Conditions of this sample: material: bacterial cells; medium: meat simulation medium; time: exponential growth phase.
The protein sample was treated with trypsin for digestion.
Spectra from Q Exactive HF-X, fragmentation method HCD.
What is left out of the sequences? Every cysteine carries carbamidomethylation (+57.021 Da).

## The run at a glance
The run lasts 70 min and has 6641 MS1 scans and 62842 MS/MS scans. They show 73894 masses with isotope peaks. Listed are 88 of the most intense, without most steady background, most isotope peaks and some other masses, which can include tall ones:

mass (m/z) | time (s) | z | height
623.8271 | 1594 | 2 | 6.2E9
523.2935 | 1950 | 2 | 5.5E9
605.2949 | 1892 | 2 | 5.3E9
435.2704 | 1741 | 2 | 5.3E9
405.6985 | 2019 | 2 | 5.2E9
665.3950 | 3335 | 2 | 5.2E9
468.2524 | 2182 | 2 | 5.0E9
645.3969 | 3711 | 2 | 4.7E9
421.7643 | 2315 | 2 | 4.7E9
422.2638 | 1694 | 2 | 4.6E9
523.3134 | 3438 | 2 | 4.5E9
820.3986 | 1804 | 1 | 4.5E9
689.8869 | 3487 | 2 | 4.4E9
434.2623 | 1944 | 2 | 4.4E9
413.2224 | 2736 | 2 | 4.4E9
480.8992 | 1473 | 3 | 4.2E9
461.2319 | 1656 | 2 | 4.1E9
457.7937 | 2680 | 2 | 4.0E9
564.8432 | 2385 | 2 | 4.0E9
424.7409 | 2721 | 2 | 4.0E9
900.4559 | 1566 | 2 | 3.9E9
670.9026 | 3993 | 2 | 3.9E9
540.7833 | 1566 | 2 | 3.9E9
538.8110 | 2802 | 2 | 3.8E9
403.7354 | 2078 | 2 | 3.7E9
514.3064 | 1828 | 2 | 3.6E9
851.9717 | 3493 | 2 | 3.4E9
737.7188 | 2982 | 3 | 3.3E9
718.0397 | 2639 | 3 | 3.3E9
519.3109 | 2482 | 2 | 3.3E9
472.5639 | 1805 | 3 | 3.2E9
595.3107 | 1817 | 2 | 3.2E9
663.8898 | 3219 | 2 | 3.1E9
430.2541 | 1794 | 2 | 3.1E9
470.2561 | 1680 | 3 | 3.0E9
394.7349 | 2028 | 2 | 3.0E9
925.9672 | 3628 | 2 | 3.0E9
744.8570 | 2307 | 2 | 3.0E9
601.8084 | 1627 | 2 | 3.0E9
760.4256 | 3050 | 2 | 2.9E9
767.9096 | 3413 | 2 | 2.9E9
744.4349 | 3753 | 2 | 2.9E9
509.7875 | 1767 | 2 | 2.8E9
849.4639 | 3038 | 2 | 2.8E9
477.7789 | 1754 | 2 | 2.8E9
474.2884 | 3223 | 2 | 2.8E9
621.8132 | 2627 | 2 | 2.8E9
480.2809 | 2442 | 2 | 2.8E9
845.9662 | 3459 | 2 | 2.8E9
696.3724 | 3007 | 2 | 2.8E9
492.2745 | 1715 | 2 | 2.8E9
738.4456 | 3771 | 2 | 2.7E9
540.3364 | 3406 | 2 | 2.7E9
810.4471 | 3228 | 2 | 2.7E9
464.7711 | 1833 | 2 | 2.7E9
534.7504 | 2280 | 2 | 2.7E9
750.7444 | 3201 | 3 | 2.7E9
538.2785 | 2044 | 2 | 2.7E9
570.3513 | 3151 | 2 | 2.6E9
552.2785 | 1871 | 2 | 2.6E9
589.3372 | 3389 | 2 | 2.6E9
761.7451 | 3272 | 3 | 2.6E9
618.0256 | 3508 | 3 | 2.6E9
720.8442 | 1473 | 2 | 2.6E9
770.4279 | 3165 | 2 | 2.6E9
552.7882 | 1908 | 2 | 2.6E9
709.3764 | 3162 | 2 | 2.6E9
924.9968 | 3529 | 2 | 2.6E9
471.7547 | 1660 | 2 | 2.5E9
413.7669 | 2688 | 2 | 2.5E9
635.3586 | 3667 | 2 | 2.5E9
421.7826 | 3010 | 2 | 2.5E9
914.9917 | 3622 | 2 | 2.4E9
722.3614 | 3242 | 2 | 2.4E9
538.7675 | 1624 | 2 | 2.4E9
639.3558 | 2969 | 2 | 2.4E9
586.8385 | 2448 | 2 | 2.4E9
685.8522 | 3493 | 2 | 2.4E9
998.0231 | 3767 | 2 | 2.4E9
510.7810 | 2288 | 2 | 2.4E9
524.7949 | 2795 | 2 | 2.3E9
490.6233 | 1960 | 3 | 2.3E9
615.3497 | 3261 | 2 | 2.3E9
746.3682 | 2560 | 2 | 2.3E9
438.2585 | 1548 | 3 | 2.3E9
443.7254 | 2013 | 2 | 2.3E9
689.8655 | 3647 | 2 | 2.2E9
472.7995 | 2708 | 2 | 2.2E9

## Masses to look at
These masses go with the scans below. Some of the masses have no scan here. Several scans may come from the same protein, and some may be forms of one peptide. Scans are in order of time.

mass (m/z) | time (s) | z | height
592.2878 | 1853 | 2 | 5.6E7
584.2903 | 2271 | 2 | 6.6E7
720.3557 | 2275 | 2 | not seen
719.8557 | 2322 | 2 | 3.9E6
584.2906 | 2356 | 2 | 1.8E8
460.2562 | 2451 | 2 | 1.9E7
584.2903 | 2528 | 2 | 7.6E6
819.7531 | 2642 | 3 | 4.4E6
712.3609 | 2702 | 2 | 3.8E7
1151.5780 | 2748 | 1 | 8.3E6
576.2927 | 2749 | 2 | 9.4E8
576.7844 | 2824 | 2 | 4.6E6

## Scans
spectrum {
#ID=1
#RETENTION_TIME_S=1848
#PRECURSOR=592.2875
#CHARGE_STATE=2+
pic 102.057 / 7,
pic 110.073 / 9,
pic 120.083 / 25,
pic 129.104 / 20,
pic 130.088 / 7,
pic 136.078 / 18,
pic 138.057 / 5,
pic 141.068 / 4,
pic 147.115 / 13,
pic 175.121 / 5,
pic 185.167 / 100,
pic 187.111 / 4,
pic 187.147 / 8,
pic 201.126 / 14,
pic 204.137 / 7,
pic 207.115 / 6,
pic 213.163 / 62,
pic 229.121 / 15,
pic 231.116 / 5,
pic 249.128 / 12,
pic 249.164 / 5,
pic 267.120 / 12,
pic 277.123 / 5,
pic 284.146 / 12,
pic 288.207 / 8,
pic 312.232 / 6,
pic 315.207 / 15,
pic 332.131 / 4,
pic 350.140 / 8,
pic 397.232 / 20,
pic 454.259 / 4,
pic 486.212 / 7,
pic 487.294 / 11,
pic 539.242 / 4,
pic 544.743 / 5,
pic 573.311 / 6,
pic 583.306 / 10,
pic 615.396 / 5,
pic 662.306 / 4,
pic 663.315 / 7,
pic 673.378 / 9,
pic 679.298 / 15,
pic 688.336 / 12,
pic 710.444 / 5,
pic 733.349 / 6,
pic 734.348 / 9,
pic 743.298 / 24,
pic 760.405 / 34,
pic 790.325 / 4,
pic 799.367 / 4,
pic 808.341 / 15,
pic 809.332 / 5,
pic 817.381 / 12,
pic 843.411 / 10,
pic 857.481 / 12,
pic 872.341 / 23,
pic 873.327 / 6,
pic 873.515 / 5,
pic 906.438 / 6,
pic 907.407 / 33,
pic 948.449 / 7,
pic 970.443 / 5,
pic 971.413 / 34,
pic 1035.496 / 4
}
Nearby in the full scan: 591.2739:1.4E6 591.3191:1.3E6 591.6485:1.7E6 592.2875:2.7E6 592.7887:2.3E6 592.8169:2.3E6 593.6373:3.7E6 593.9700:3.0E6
Candidates, best first:
#1 VIVEGM(+15.99)NMM(+15.99)K - tentative
#2 VIVEGM(+15.99)NM(+15.99)MK - tentative
#3 VIVEGMNM(+15.99)M(+15.99)K - speculative
Protein: Large ribosomal subunit protein uL24 (rplX, A0AAW9K5I3)
Assignments under the best match:
m/z 102.057: immonium E
m/z 129.104: y(1)-H2O
m/z 130.088: y(1)-NH3
m/z 147.115: y(1)
m/z 185.167: a(2)
m/z 213.163: b(2)
m/z 277.123: y(2)-NH3
m/z 312.232: b(3)
m/z 486.212: y(8)^2
m/z 539.242: y(4)
m/z 679.298: y(6)-CH4SO
m/z 743.298: y(6)
m/z 808.341: y(7)-CH4SO
m/z 872.341: y(7)
m/z 907.407: y(8)-CH4SO
m/z 971.413: y(8)

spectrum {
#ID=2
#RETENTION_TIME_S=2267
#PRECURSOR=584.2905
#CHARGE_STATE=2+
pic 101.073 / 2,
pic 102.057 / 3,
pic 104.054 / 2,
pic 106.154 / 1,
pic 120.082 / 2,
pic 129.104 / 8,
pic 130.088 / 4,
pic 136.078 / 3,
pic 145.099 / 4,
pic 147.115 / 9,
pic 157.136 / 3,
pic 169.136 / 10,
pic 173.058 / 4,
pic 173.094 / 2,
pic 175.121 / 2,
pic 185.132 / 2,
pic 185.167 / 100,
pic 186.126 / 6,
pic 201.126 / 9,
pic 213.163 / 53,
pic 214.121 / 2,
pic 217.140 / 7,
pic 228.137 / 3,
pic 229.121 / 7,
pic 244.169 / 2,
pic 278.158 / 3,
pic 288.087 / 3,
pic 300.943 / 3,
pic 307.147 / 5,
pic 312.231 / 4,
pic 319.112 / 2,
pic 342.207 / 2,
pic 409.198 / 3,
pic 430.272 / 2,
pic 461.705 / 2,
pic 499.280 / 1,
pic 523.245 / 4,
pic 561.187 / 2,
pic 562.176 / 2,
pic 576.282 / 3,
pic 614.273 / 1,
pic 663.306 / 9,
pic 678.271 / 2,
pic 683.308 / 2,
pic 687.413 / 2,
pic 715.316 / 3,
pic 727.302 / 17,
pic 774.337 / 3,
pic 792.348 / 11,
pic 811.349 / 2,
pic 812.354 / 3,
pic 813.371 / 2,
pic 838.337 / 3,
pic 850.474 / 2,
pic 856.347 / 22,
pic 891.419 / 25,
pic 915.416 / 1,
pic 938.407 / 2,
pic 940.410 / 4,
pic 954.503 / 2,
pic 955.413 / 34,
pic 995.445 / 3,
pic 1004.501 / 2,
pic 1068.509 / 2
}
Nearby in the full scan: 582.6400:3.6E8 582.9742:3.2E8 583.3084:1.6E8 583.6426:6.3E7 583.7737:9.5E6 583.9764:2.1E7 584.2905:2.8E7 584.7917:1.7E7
Candidates, best first:
#1 VIVEGM(+15.99)NMMK - firm
Protein: Large ribosomal subunit protein uL24 (rplX, A0AAW9K5I3)
Assignments:
m/z 102.057: immonium E
m/z 104.054: immonium M
m/z 129.104: y(1)-H2O
m/z 130.088: y(1)-NH3
m/z 147.115: y(1)
m/z 185.167: a(2)
m/z 201.126: int(VE-CO)
m/z 213.163: b(2)
m/z 229.121: int(VE)
m/z 278.158: y(2)
m/z 312.231: b(3)
m/z 319.112: int(GM(+15.99)N)
m/z 342.207: int(IVE)
m/z 409.198: y(3)
m/z 523.245: y(4)
m/z 663.306: y(6)-CH4SO
m/z 727.302: y(6)
m/z 792.348: y(7)-CH4SO
m/z 838.337: y(7)-H2O
m/z 856.347: y(7)
m/z 891.419: y(8)-CH4SO
m/z 955.413: y(8)
m/z 1004.501: y(9)-CH4SO
m/z 1068.509: y(9)

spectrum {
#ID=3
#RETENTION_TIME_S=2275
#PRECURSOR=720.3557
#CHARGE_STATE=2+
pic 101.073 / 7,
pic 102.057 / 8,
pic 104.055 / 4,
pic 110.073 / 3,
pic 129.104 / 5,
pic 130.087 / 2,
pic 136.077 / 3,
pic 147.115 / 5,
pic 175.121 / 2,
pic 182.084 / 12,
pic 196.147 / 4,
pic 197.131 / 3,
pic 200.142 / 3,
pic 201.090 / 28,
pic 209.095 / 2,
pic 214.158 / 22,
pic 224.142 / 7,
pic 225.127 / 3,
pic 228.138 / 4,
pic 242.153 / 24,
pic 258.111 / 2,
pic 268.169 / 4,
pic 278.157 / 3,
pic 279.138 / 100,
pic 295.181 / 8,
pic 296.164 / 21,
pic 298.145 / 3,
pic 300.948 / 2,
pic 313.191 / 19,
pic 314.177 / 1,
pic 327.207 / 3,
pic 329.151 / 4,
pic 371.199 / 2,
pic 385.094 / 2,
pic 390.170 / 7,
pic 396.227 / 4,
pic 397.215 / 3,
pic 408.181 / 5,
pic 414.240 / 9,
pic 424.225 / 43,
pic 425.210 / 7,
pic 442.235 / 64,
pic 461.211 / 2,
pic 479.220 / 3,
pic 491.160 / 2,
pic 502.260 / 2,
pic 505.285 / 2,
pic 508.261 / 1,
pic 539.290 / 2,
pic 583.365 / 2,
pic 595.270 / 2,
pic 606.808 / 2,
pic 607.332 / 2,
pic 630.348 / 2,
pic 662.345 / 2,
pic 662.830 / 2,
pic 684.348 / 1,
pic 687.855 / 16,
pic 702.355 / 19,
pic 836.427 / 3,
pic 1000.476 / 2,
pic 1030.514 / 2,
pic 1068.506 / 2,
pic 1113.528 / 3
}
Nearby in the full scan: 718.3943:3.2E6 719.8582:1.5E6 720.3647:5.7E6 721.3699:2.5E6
Candidates, best first:
#1 DRVIVEGM(+15.99)NMMK isolated at M+1 - fair
Protein: Large ribosomal subunit protein uL24 (rplX, A0AAW9K5I3), if the peptide is right
Assignments:
m/z 102.057: immonium E
m/z 104.055: immonium M
m/z 129.104: y(1)-H2O
m/z 130.087: y(1)-NH3
m/z 147.115: y(1)
m/z 278.157: y(2)
m/z 583.365: b(5)
m/z 662.345: y(11)^2
m/z 687.855: p-CH4SO^2
m/z 1030.514: b(9)
m/z 1068.506: y(9)

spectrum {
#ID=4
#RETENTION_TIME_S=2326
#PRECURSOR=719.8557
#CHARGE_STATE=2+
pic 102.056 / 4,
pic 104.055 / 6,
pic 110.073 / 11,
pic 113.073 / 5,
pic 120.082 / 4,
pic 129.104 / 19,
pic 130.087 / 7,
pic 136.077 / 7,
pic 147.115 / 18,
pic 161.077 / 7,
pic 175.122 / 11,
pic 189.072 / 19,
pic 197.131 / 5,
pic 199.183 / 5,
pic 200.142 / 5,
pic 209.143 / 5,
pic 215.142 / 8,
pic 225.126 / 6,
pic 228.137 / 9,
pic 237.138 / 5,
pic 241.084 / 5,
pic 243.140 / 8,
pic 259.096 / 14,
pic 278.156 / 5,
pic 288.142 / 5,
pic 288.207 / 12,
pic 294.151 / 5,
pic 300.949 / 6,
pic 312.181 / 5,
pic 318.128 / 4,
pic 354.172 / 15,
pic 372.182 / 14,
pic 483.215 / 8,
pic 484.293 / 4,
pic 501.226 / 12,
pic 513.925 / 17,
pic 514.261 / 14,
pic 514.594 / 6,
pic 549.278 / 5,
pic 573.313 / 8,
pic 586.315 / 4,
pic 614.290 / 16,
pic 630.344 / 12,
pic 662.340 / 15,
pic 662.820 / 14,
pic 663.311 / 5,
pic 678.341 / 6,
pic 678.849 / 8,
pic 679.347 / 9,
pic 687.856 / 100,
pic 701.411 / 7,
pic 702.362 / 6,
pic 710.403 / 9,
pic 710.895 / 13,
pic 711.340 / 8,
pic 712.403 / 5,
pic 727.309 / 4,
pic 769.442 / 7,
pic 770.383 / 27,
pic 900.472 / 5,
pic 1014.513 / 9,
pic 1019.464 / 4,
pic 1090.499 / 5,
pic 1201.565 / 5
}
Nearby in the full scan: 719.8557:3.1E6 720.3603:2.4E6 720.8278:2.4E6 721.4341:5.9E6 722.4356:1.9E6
Against scan 2, the neutral mass is about 271.13 Da heavier. Recurring here: that scan's y(1), y(2) and y(6). Moved by the same mass: scan 2's b(2) to 484.293 (b(4) here).
Candidates, best first:
#1 DRVIVEGMNM(+15.99)MK - fair
#2 DRVIVEGMNMM(+15.99)K - speculative
Protein: Large ribosomal subunit protein uL24 (rplX, A0AAW9K5I3)
Assignments under the best match:
m/z 102.056: immonium E
m/z 104.055: immonium M
m/z 129.104: y(1)-H2O
m/z 130.087: y(1)-NH3
m/z 147.115: y(1)
m/z 278.156: y(2)
m/z 484.293: b(4)
m/z 630.344: y(11)-CH4SO^2
m/z 662.340: y(11)^2
m/z 687.856: p-CH4SO^2
m/z 711.340: p-NH3^2
m/z 712.403: b(6)
m/z 727.309: y(6)
m/z 900.472: b(8)
m/z 1014.513: b(9)

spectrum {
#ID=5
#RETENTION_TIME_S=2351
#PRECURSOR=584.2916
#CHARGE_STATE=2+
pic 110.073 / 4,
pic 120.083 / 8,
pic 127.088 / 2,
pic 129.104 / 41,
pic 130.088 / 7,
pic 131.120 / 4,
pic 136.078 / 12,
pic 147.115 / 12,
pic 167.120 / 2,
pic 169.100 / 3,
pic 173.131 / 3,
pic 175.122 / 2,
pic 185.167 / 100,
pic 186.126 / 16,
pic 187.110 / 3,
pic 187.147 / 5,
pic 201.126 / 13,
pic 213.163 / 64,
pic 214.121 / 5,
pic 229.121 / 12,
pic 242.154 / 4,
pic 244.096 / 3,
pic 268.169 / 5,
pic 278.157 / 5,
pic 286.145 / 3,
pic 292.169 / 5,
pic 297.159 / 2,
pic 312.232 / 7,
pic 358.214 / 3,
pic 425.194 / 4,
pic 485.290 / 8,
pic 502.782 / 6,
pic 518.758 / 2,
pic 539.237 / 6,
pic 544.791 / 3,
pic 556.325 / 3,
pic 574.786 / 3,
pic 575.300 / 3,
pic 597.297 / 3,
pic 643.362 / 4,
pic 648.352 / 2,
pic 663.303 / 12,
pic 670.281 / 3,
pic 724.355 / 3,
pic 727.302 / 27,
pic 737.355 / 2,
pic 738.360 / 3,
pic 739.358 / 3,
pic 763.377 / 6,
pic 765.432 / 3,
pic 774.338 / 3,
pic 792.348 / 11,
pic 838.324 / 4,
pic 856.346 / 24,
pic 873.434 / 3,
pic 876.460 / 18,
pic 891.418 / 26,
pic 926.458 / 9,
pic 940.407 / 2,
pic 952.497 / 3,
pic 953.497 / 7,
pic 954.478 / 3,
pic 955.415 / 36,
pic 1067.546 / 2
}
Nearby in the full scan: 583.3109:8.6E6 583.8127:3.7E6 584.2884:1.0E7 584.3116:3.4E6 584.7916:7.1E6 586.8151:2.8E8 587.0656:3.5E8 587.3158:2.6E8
The same precursor as scan 2. A modification may sit on another residue here, which would move the fragments between the two sites. Recurring here: scan 2's b(2), b(3), y(1), y(2), y(6), y(7) and y(8).
Candidates, best first:
#1 VIVEGMNM(+15.99)MK - good
Protein: Large ribosomal subunit protein uL24 (rplX, A0AAW9K5I3)
Assignments:
m/z 129.104: y(1)-H2O
m/z 130.088: y(1)-NH3
m/z 147.115: y(1)
m/z 185.167: a(2)
m/z 201.126: int(VE-CO)
m/z 213.163: b(2)
m/z 229.121: int(VE)
m/z 278.157: y(2)
m/z 286.145: int(VEG)
m/z 312.232: b(3)
m/z 425.194: y(3)
m/z 539.237: y(4)
m/z 663.303: y(6)-CH4SO
m/z 670.281: y(5)
m/z 727.302: y(6)
m/z 792.348: y(7)-CH4SO
m/z 856.346: y(7)
m/z 891.418: y(8)-CH4SO
m/z 955.415: y(8)

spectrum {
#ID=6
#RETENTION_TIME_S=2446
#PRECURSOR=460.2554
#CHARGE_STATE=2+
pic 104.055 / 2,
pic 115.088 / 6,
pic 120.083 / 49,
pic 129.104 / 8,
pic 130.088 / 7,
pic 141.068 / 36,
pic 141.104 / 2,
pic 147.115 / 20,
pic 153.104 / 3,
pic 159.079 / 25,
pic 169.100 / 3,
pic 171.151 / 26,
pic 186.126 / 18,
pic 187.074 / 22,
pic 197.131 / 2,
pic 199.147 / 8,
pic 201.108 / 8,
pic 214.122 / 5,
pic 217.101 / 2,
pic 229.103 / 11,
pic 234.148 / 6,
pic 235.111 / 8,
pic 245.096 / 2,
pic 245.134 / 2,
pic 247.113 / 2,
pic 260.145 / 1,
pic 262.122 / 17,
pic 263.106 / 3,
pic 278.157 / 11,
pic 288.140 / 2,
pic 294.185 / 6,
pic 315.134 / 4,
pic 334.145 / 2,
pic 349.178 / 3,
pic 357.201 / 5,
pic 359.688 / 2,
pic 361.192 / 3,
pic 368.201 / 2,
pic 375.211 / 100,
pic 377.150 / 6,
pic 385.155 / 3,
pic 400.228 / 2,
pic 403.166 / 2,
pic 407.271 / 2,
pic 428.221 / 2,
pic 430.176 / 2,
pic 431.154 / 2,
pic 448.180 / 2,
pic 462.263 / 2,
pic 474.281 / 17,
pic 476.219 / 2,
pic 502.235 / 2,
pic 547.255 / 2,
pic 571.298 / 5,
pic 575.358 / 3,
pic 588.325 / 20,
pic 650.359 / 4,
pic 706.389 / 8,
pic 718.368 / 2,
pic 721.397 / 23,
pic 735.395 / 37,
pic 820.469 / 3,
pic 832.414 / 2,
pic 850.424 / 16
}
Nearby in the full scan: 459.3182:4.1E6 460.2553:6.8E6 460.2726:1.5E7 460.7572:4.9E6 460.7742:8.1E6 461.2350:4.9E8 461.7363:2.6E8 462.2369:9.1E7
Candidates, best first:
#1 NVMLIDSK - fair
Protein: Large ribosomal subunit protein uL24 (rplX, A0AAW9K5I3), if the peptide is right
Assignments:
m/z 104.055: immonium M
m/z 129.104: y(1)-H2O
m/z 130.088: y(1)-NH3
m/z 147.115: y(1)
m/z 186.126: a(2)
m/z 214.122: b(2)
m/z 234.148: y(2)
m/z 349.178: y(3)
m/z 462.263: y(4)
m/z 706.389: y(6)

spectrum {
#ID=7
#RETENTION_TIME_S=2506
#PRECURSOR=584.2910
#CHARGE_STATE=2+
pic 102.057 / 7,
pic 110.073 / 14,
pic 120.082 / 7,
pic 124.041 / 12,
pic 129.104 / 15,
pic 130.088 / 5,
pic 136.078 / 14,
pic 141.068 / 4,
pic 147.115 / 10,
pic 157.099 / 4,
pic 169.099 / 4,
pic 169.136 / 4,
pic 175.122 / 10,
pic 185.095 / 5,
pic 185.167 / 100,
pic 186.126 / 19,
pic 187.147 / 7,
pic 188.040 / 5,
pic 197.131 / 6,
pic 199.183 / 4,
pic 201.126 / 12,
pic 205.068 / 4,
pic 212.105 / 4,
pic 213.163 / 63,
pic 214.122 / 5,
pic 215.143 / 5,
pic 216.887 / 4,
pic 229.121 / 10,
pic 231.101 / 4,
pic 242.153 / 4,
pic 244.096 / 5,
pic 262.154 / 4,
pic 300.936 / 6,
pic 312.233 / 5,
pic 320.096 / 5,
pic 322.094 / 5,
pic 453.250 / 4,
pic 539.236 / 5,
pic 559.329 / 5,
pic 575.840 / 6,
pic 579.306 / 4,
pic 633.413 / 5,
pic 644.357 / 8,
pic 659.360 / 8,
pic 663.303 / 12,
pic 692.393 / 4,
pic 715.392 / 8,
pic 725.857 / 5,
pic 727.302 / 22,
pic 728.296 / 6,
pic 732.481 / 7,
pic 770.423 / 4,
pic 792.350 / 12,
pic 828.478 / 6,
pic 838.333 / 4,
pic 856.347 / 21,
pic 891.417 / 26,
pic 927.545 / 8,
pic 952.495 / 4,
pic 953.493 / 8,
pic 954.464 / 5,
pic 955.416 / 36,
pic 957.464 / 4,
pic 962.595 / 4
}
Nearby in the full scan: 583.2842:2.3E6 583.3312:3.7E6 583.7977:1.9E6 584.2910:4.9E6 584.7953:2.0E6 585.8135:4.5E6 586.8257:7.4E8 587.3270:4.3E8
The same precursor as scan 2, but 4 min later. A modification may sit on another residue here, which would move the fragments between the two sites. The peaks in common include scan 2's b(2), b(3), y(1), y(6), y(7) and y(8).
Candidates, best first:
#1 VIVEGMNM(+15.99)MK - tentative
#2 VIVEGMNMM(+15.99)K - tentative
Protein: Large ribosomal subunit protein uL24 (rplX, A0AAW9K5I3)
Assignments under the best match:
m/z 102.057: immonium E
m/z 129.104: y(1)-H2O
m/z 130.088: y(1)-NH3
m/z 147.115: y(1)
m/z 185.167: a(2)
m/z 201.126: int(VE-CO)
m/z 213.163: b(2)
m/z 229.121: int(VE)
m/z 312.233: b(3)
m/z 539.236: y(4)
m/z 663.303: y(6)-CH4SO
m/z 727.302: y(6)
m/z 792.350: y(7)-CH4SO
m/z 838.333: y(7)-H2O
m/z 856.347: y(7)
m/z 891.417: y(8)-CH4SO
m/z 955.416: y(8)
m/z 957.464: b(9)-CH4SO
Probable co-eluting peptide: QLVLAGGVAANR (2+, m/z 584.85): y(1) 175.122, b(2) 242.153, y(7) 644.357, y(8) 715.392, y(9) 828.478, y(10) 927.545

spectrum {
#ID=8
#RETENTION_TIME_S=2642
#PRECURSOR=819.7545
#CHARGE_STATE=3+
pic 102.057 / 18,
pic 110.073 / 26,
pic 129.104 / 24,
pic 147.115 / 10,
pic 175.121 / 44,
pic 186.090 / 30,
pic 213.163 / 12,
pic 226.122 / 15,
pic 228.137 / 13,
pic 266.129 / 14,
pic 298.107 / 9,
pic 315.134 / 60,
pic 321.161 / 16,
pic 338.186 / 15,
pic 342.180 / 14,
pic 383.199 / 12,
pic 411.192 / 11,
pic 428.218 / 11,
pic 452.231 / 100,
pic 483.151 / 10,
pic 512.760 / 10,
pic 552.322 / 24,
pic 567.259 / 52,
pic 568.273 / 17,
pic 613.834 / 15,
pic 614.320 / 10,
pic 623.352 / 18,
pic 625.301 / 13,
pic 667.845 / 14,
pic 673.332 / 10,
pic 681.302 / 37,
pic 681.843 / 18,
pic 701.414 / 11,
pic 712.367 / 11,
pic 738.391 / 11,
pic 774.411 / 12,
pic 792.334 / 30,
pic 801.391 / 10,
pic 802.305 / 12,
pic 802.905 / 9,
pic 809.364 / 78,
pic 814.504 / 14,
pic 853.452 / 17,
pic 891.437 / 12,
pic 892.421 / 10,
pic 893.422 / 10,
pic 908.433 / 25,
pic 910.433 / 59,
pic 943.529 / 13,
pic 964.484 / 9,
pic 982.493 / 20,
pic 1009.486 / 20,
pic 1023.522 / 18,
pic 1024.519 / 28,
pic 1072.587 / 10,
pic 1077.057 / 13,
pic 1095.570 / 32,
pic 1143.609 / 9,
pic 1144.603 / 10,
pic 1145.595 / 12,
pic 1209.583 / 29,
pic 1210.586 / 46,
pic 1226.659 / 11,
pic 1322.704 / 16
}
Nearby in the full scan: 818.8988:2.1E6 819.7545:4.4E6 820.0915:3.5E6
Candidates, best first:
#1 HQKPSSMNPQGGILETEAPIHVS - firm
Protein: Large ribosomal subunit protein uL24 (rplX, A0AAW9K5I3)
Assignments:
m/z 102.057: immonium E
m/z 110.073: immonium H
m/z 228.137: y(4)^2
m/z 266.129: b(2)
m/z 342.180: y(3)
m/z 552.322: y(5)
m/z 568.273: b(10)^2
m/z 623.352: y(6)
m/z 625.301: b(12)^2
m/z 673.332: b(13)-NH3^2
m/z 681.843: b(13)^2
m/z 738.391: b(14)^2
m/z 774.411: y(15)^2
m/z 802.905: b(15)^2
m/z 853.452: y(8)
m/z 892.421: b(8)-H2O
m/z 893.422: b(8)-H2O iso1
m/z 910.433: b(8)
m/z 964.484: y(9)-H2O
m/z 982.493: y(9)
m/z 1023.522: y(20)-H2O^2
m/z 1095.570: y(10)
m/z 1322.704: y(13)

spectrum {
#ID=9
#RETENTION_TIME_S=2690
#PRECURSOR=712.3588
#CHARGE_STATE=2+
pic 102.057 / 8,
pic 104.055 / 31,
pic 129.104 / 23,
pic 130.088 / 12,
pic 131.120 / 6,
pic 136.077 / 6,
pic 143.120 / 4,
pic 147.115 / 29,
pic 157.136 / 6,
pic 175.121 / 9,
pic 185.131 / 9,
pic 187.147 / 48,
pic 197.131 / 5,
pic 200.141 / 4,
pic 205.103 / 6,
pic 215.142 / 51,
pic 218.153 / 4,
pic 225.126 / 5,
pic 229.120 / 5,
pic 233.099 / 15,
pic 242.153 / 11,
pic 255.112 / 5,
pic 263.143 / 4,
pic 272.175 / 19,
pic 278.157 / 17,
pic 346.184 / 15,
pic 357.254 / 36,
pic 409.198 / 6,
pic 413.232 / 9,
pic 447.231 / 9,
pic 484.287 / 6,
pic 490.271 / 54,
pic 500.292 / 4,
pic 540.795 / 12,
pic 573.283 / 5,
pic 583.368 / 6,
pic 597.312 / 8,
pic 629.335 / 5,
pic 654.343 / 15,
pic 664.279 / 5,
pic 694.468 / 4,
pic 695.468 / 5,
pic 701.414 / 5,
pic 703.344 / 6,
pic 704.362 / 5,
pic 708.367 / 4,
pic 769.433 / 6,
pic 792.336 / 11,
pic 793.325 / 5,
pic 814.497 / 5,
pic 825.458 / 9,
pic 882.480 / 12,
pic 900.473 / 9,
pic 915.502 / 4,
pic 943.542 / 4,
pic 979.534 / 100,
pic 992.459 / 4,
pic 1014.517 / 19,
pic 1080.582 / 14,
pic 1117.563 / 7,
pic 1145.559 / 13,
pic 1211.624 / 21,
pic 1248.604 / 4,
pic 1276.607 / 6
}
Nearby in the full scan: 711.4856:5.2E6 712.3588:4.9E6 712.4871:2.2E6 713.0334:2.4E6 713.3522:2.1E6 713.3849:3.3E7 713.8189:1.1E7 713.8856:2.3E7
Candidates, best first:
#1 DRVIVEGMNMMK isolated at M+1 - firm
Protein: Large ribosomal subunit protein uL24 (rplX, A0AAW9K5I3)
Assignments:
m/z 102.057: immonium E
m/z 104.055: immonium M
m/z 129.104: y(1)-H2O
m/z 130.088: y(1)-NH3
m/z 147.115: y(1)
m/z 255.112: b(2)-NH3
m/z 278.157: y(2)
m/z 409.198: y(3)
m/z 573.283: b(10)^2
m/z 583.368: b(5)
m/z 654.343: y(11)^2
m/z 703.344: p-NH3^2
m/z 769.433: b(7)
m/z 900.473: b(8)
m/z 1014.517: b(9)
m/z 1117.563: a(10)
m/z 1145.559: b(10)
m/z 1248.604: a(11)
m/z 1276.607: b(11)

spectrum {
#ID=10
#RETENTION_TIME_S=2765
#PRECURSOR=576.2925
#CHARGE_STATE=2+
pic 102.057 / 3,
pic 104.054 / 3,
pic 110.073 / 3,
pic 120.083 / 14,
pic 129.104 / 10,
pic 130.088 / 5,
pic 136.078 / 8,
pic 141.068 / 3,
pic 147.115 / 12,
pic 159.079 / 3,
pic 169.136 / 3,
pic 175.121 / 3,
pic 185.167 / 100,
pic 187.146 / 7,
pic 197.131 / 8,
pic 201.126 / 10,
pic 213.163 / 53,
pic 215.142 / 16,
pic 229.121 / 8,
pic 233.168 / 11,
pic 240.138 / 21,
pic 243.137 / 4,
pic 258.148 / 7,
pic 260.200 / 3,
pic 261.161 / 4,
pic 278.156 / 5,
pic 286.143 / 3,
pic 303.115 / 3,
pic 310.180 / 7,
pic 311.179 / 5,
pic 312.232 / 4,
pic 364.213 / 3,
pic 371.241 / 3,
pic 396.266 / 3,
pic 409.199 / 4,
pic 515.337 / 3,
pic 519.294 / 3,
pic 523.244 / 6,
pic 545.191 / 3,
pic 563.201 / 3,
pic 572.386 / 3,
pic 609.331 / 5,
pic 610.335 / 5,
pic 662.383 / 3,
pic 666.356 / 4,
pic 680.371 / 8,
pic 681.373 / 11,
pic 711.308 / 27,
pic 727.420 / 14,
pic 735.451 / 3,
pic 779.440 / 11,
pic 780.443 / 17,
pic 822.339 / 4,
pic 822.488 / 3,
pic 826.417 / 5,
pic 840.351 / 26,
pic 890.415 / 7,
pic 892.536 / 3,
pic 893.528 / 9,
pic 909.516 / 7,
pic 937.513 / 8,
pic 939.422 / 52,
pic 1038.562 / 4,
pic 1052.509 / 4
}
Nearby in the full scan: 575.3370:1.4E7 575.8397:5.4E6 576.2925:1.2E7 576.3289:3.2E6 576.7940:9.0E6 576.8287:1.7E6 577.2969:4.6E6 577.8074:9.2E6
Relative to scan 2, the neutral mass is about 16.00 Da lighter. Shared peaks include that scan's b(2), b(3), y(1), y(2), y(3) and y(4). Shifted by that mass: scan 2's y(6) to 711.308, y(7) to 840.351, y(8) to 939.422, y(9) to 1052.509.
Candidates, best first:
#1 VIVEGMNMMK - firm
Protein: Large ribosomal subunit protein uL24 (rplX, A0AAW9K5I3)
Assignments:
m/z 102.057: immonium E
m/z 104.054: immonium M
m/z 129.104: y(1)-H2O
m/z 130.088: y(1)-NH3
m/z 147.115: y(1)
m/z 185.167: a(2)
m/z 201.126: int(VE-CO)
m/z 213.163: b(2)
m/z 229.121: int(VE)
m/z 278.156: y(2)
m/z 286.143: int(VEG)
m/z 303.115: int(GMN)
m/z 312.232: b(3)
m/z 409.199: y(3)
m/z 523.244: y(4)
m/z 711.308: y(6)
m/z 822.339: y(7)-H2O
m/z 840.351: y(7)
m/z 939.422: y(8)
m/z 1052.509: y(9)
Probable co-eluting peptide: ITSALFTGDVK (2+, m/z 576.33): b(2) 215.142, y(6) 666.356, y(7) 779.440, y(9) 937.513, y(10) 1038.562

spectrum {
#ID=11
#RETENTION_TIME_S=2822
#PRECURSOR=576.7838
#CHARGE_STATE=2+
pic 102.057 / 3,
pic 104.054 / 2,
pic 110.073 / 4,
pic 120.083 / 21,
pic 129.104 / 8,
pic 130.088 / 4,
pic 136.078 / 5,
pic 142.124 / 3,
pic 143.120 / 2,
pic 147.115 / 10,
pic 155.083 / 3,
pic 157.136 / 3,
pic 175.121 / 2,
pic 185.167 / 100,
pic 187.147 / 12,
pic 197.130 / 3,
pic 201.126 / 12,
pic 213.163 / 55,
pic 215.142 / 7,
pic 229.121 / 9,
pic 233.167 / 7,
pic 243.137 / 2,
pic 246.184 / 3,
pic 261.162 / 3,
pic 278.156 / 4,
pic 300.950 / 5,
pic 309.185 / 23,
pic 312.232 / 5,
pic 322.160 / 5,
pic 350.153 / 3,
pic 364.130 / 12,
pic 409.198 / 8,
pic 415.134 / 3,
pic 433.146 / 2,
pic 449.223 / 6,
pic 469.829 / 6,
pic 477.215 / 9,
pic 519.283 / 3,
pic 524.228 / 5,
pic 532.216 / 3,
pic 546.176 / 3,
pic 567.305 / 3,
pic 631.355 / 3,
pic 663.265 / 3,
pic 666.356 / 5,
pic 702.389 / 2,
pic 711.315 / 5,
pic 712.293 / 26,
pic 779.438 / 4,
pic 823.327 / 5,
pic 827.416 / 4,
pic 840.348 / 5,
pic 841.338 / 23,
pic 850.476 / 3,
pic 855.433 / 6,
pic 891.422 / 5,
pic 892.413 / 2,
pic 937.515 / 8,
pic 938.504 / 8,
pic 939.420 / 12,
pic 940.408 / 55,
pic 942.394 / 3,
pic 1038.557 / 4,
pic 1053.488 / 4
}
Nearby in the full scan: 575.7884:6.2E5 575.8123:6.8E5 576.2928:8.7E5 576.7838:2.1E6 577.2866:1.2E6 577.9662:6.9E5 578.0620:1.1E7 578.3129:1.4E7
Compared with scan 10, this peptide measures about 0.98 Da heavier. The peaks in common include scan 10's b(2), b(3), y(1), y(2) and y(3). Shifted by that mass: that scan's y(4) to 524.228, y(6) to 712.293, y(7) to 841.338, y(8) to 940.408, y(9) to 1053.488.
Candidates, best first:
#1 VIVEGMN(+0.98)MMK - firm
Protein: Large ribosomal subunit protein uL24 (rplX, A0AAW9K5I3)
Assignments:
m/z 102.057: immonium E
m/z 104.054: immonium M
m/z 129.104: y(1)-H2O
m/z 130.088: y(1)-NH3
m/z 147.115: y(1)
m/z 185.167: a(2)
m/z 201.126: int(VE-CO)
m/z 213.163: b(2)
m/z 229.121: int(VE)
m/z 278.156: y(2)
m/z 312.232: b(3)
m/z 409.198: y(3)
m/z 433.146: int(EGMN(+0.98))
m/z 524.228: y(4)
m/z 712.293: y(6)
m/z 823.327: y(7)-H2O
m/z 841.338: y(7)
m/z 940.408: y(8)
m/z 1053.488: y(9)

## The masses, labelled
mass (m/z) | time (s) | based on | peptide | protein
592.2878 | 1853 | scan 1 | VIVEGM(+15.99)NMM(+15.99)K (site uncertain) | rplX
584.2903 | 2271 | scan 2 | VIVEGM(+15.99)NMMK | rplX
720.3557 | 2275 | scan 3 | DRVIVEGM(+15.99)NMMK isolated at M+1 (uncertain) | rplX, if the peptide is right
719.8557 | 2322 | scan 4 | DRVIVEGMNM(+15.99)MK (site uncertain) | rplX
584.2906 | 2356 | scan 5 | VIVEGMNM(+15.99)MK | rplX
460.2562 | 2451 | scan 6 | NVMLIDSK (uncertain) | rplX, if the peptide is right
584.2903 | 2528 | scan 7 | VIVEGMNM(+15.99)MK (site uncertain) | rplX
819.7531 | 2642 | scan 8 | HQKPSSMNPQGGILETEAPIHVS | rplX
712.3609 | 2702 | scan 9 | DRVIVEGMNMMK isolated at M+1 | rplX
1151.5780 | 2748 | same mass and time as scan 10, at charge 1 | VIVEGMNMMK | rplX
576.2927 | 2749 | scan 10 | VIVEGMNMMK | rplX
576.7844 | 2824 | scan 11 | VIVEGMN(+0.98)MMK | rplX

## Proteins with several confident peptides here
- Scans 1, 2, 4, 5, 7, 8, 9, 10 and 11: 3 peptides of Large ribosomal subunit protein uL24 (rplX, A0AAW9K5I3). These scans cover residues 31-42 and 44-66 of its 103 residues. Scans 3 and 6 may belong here too.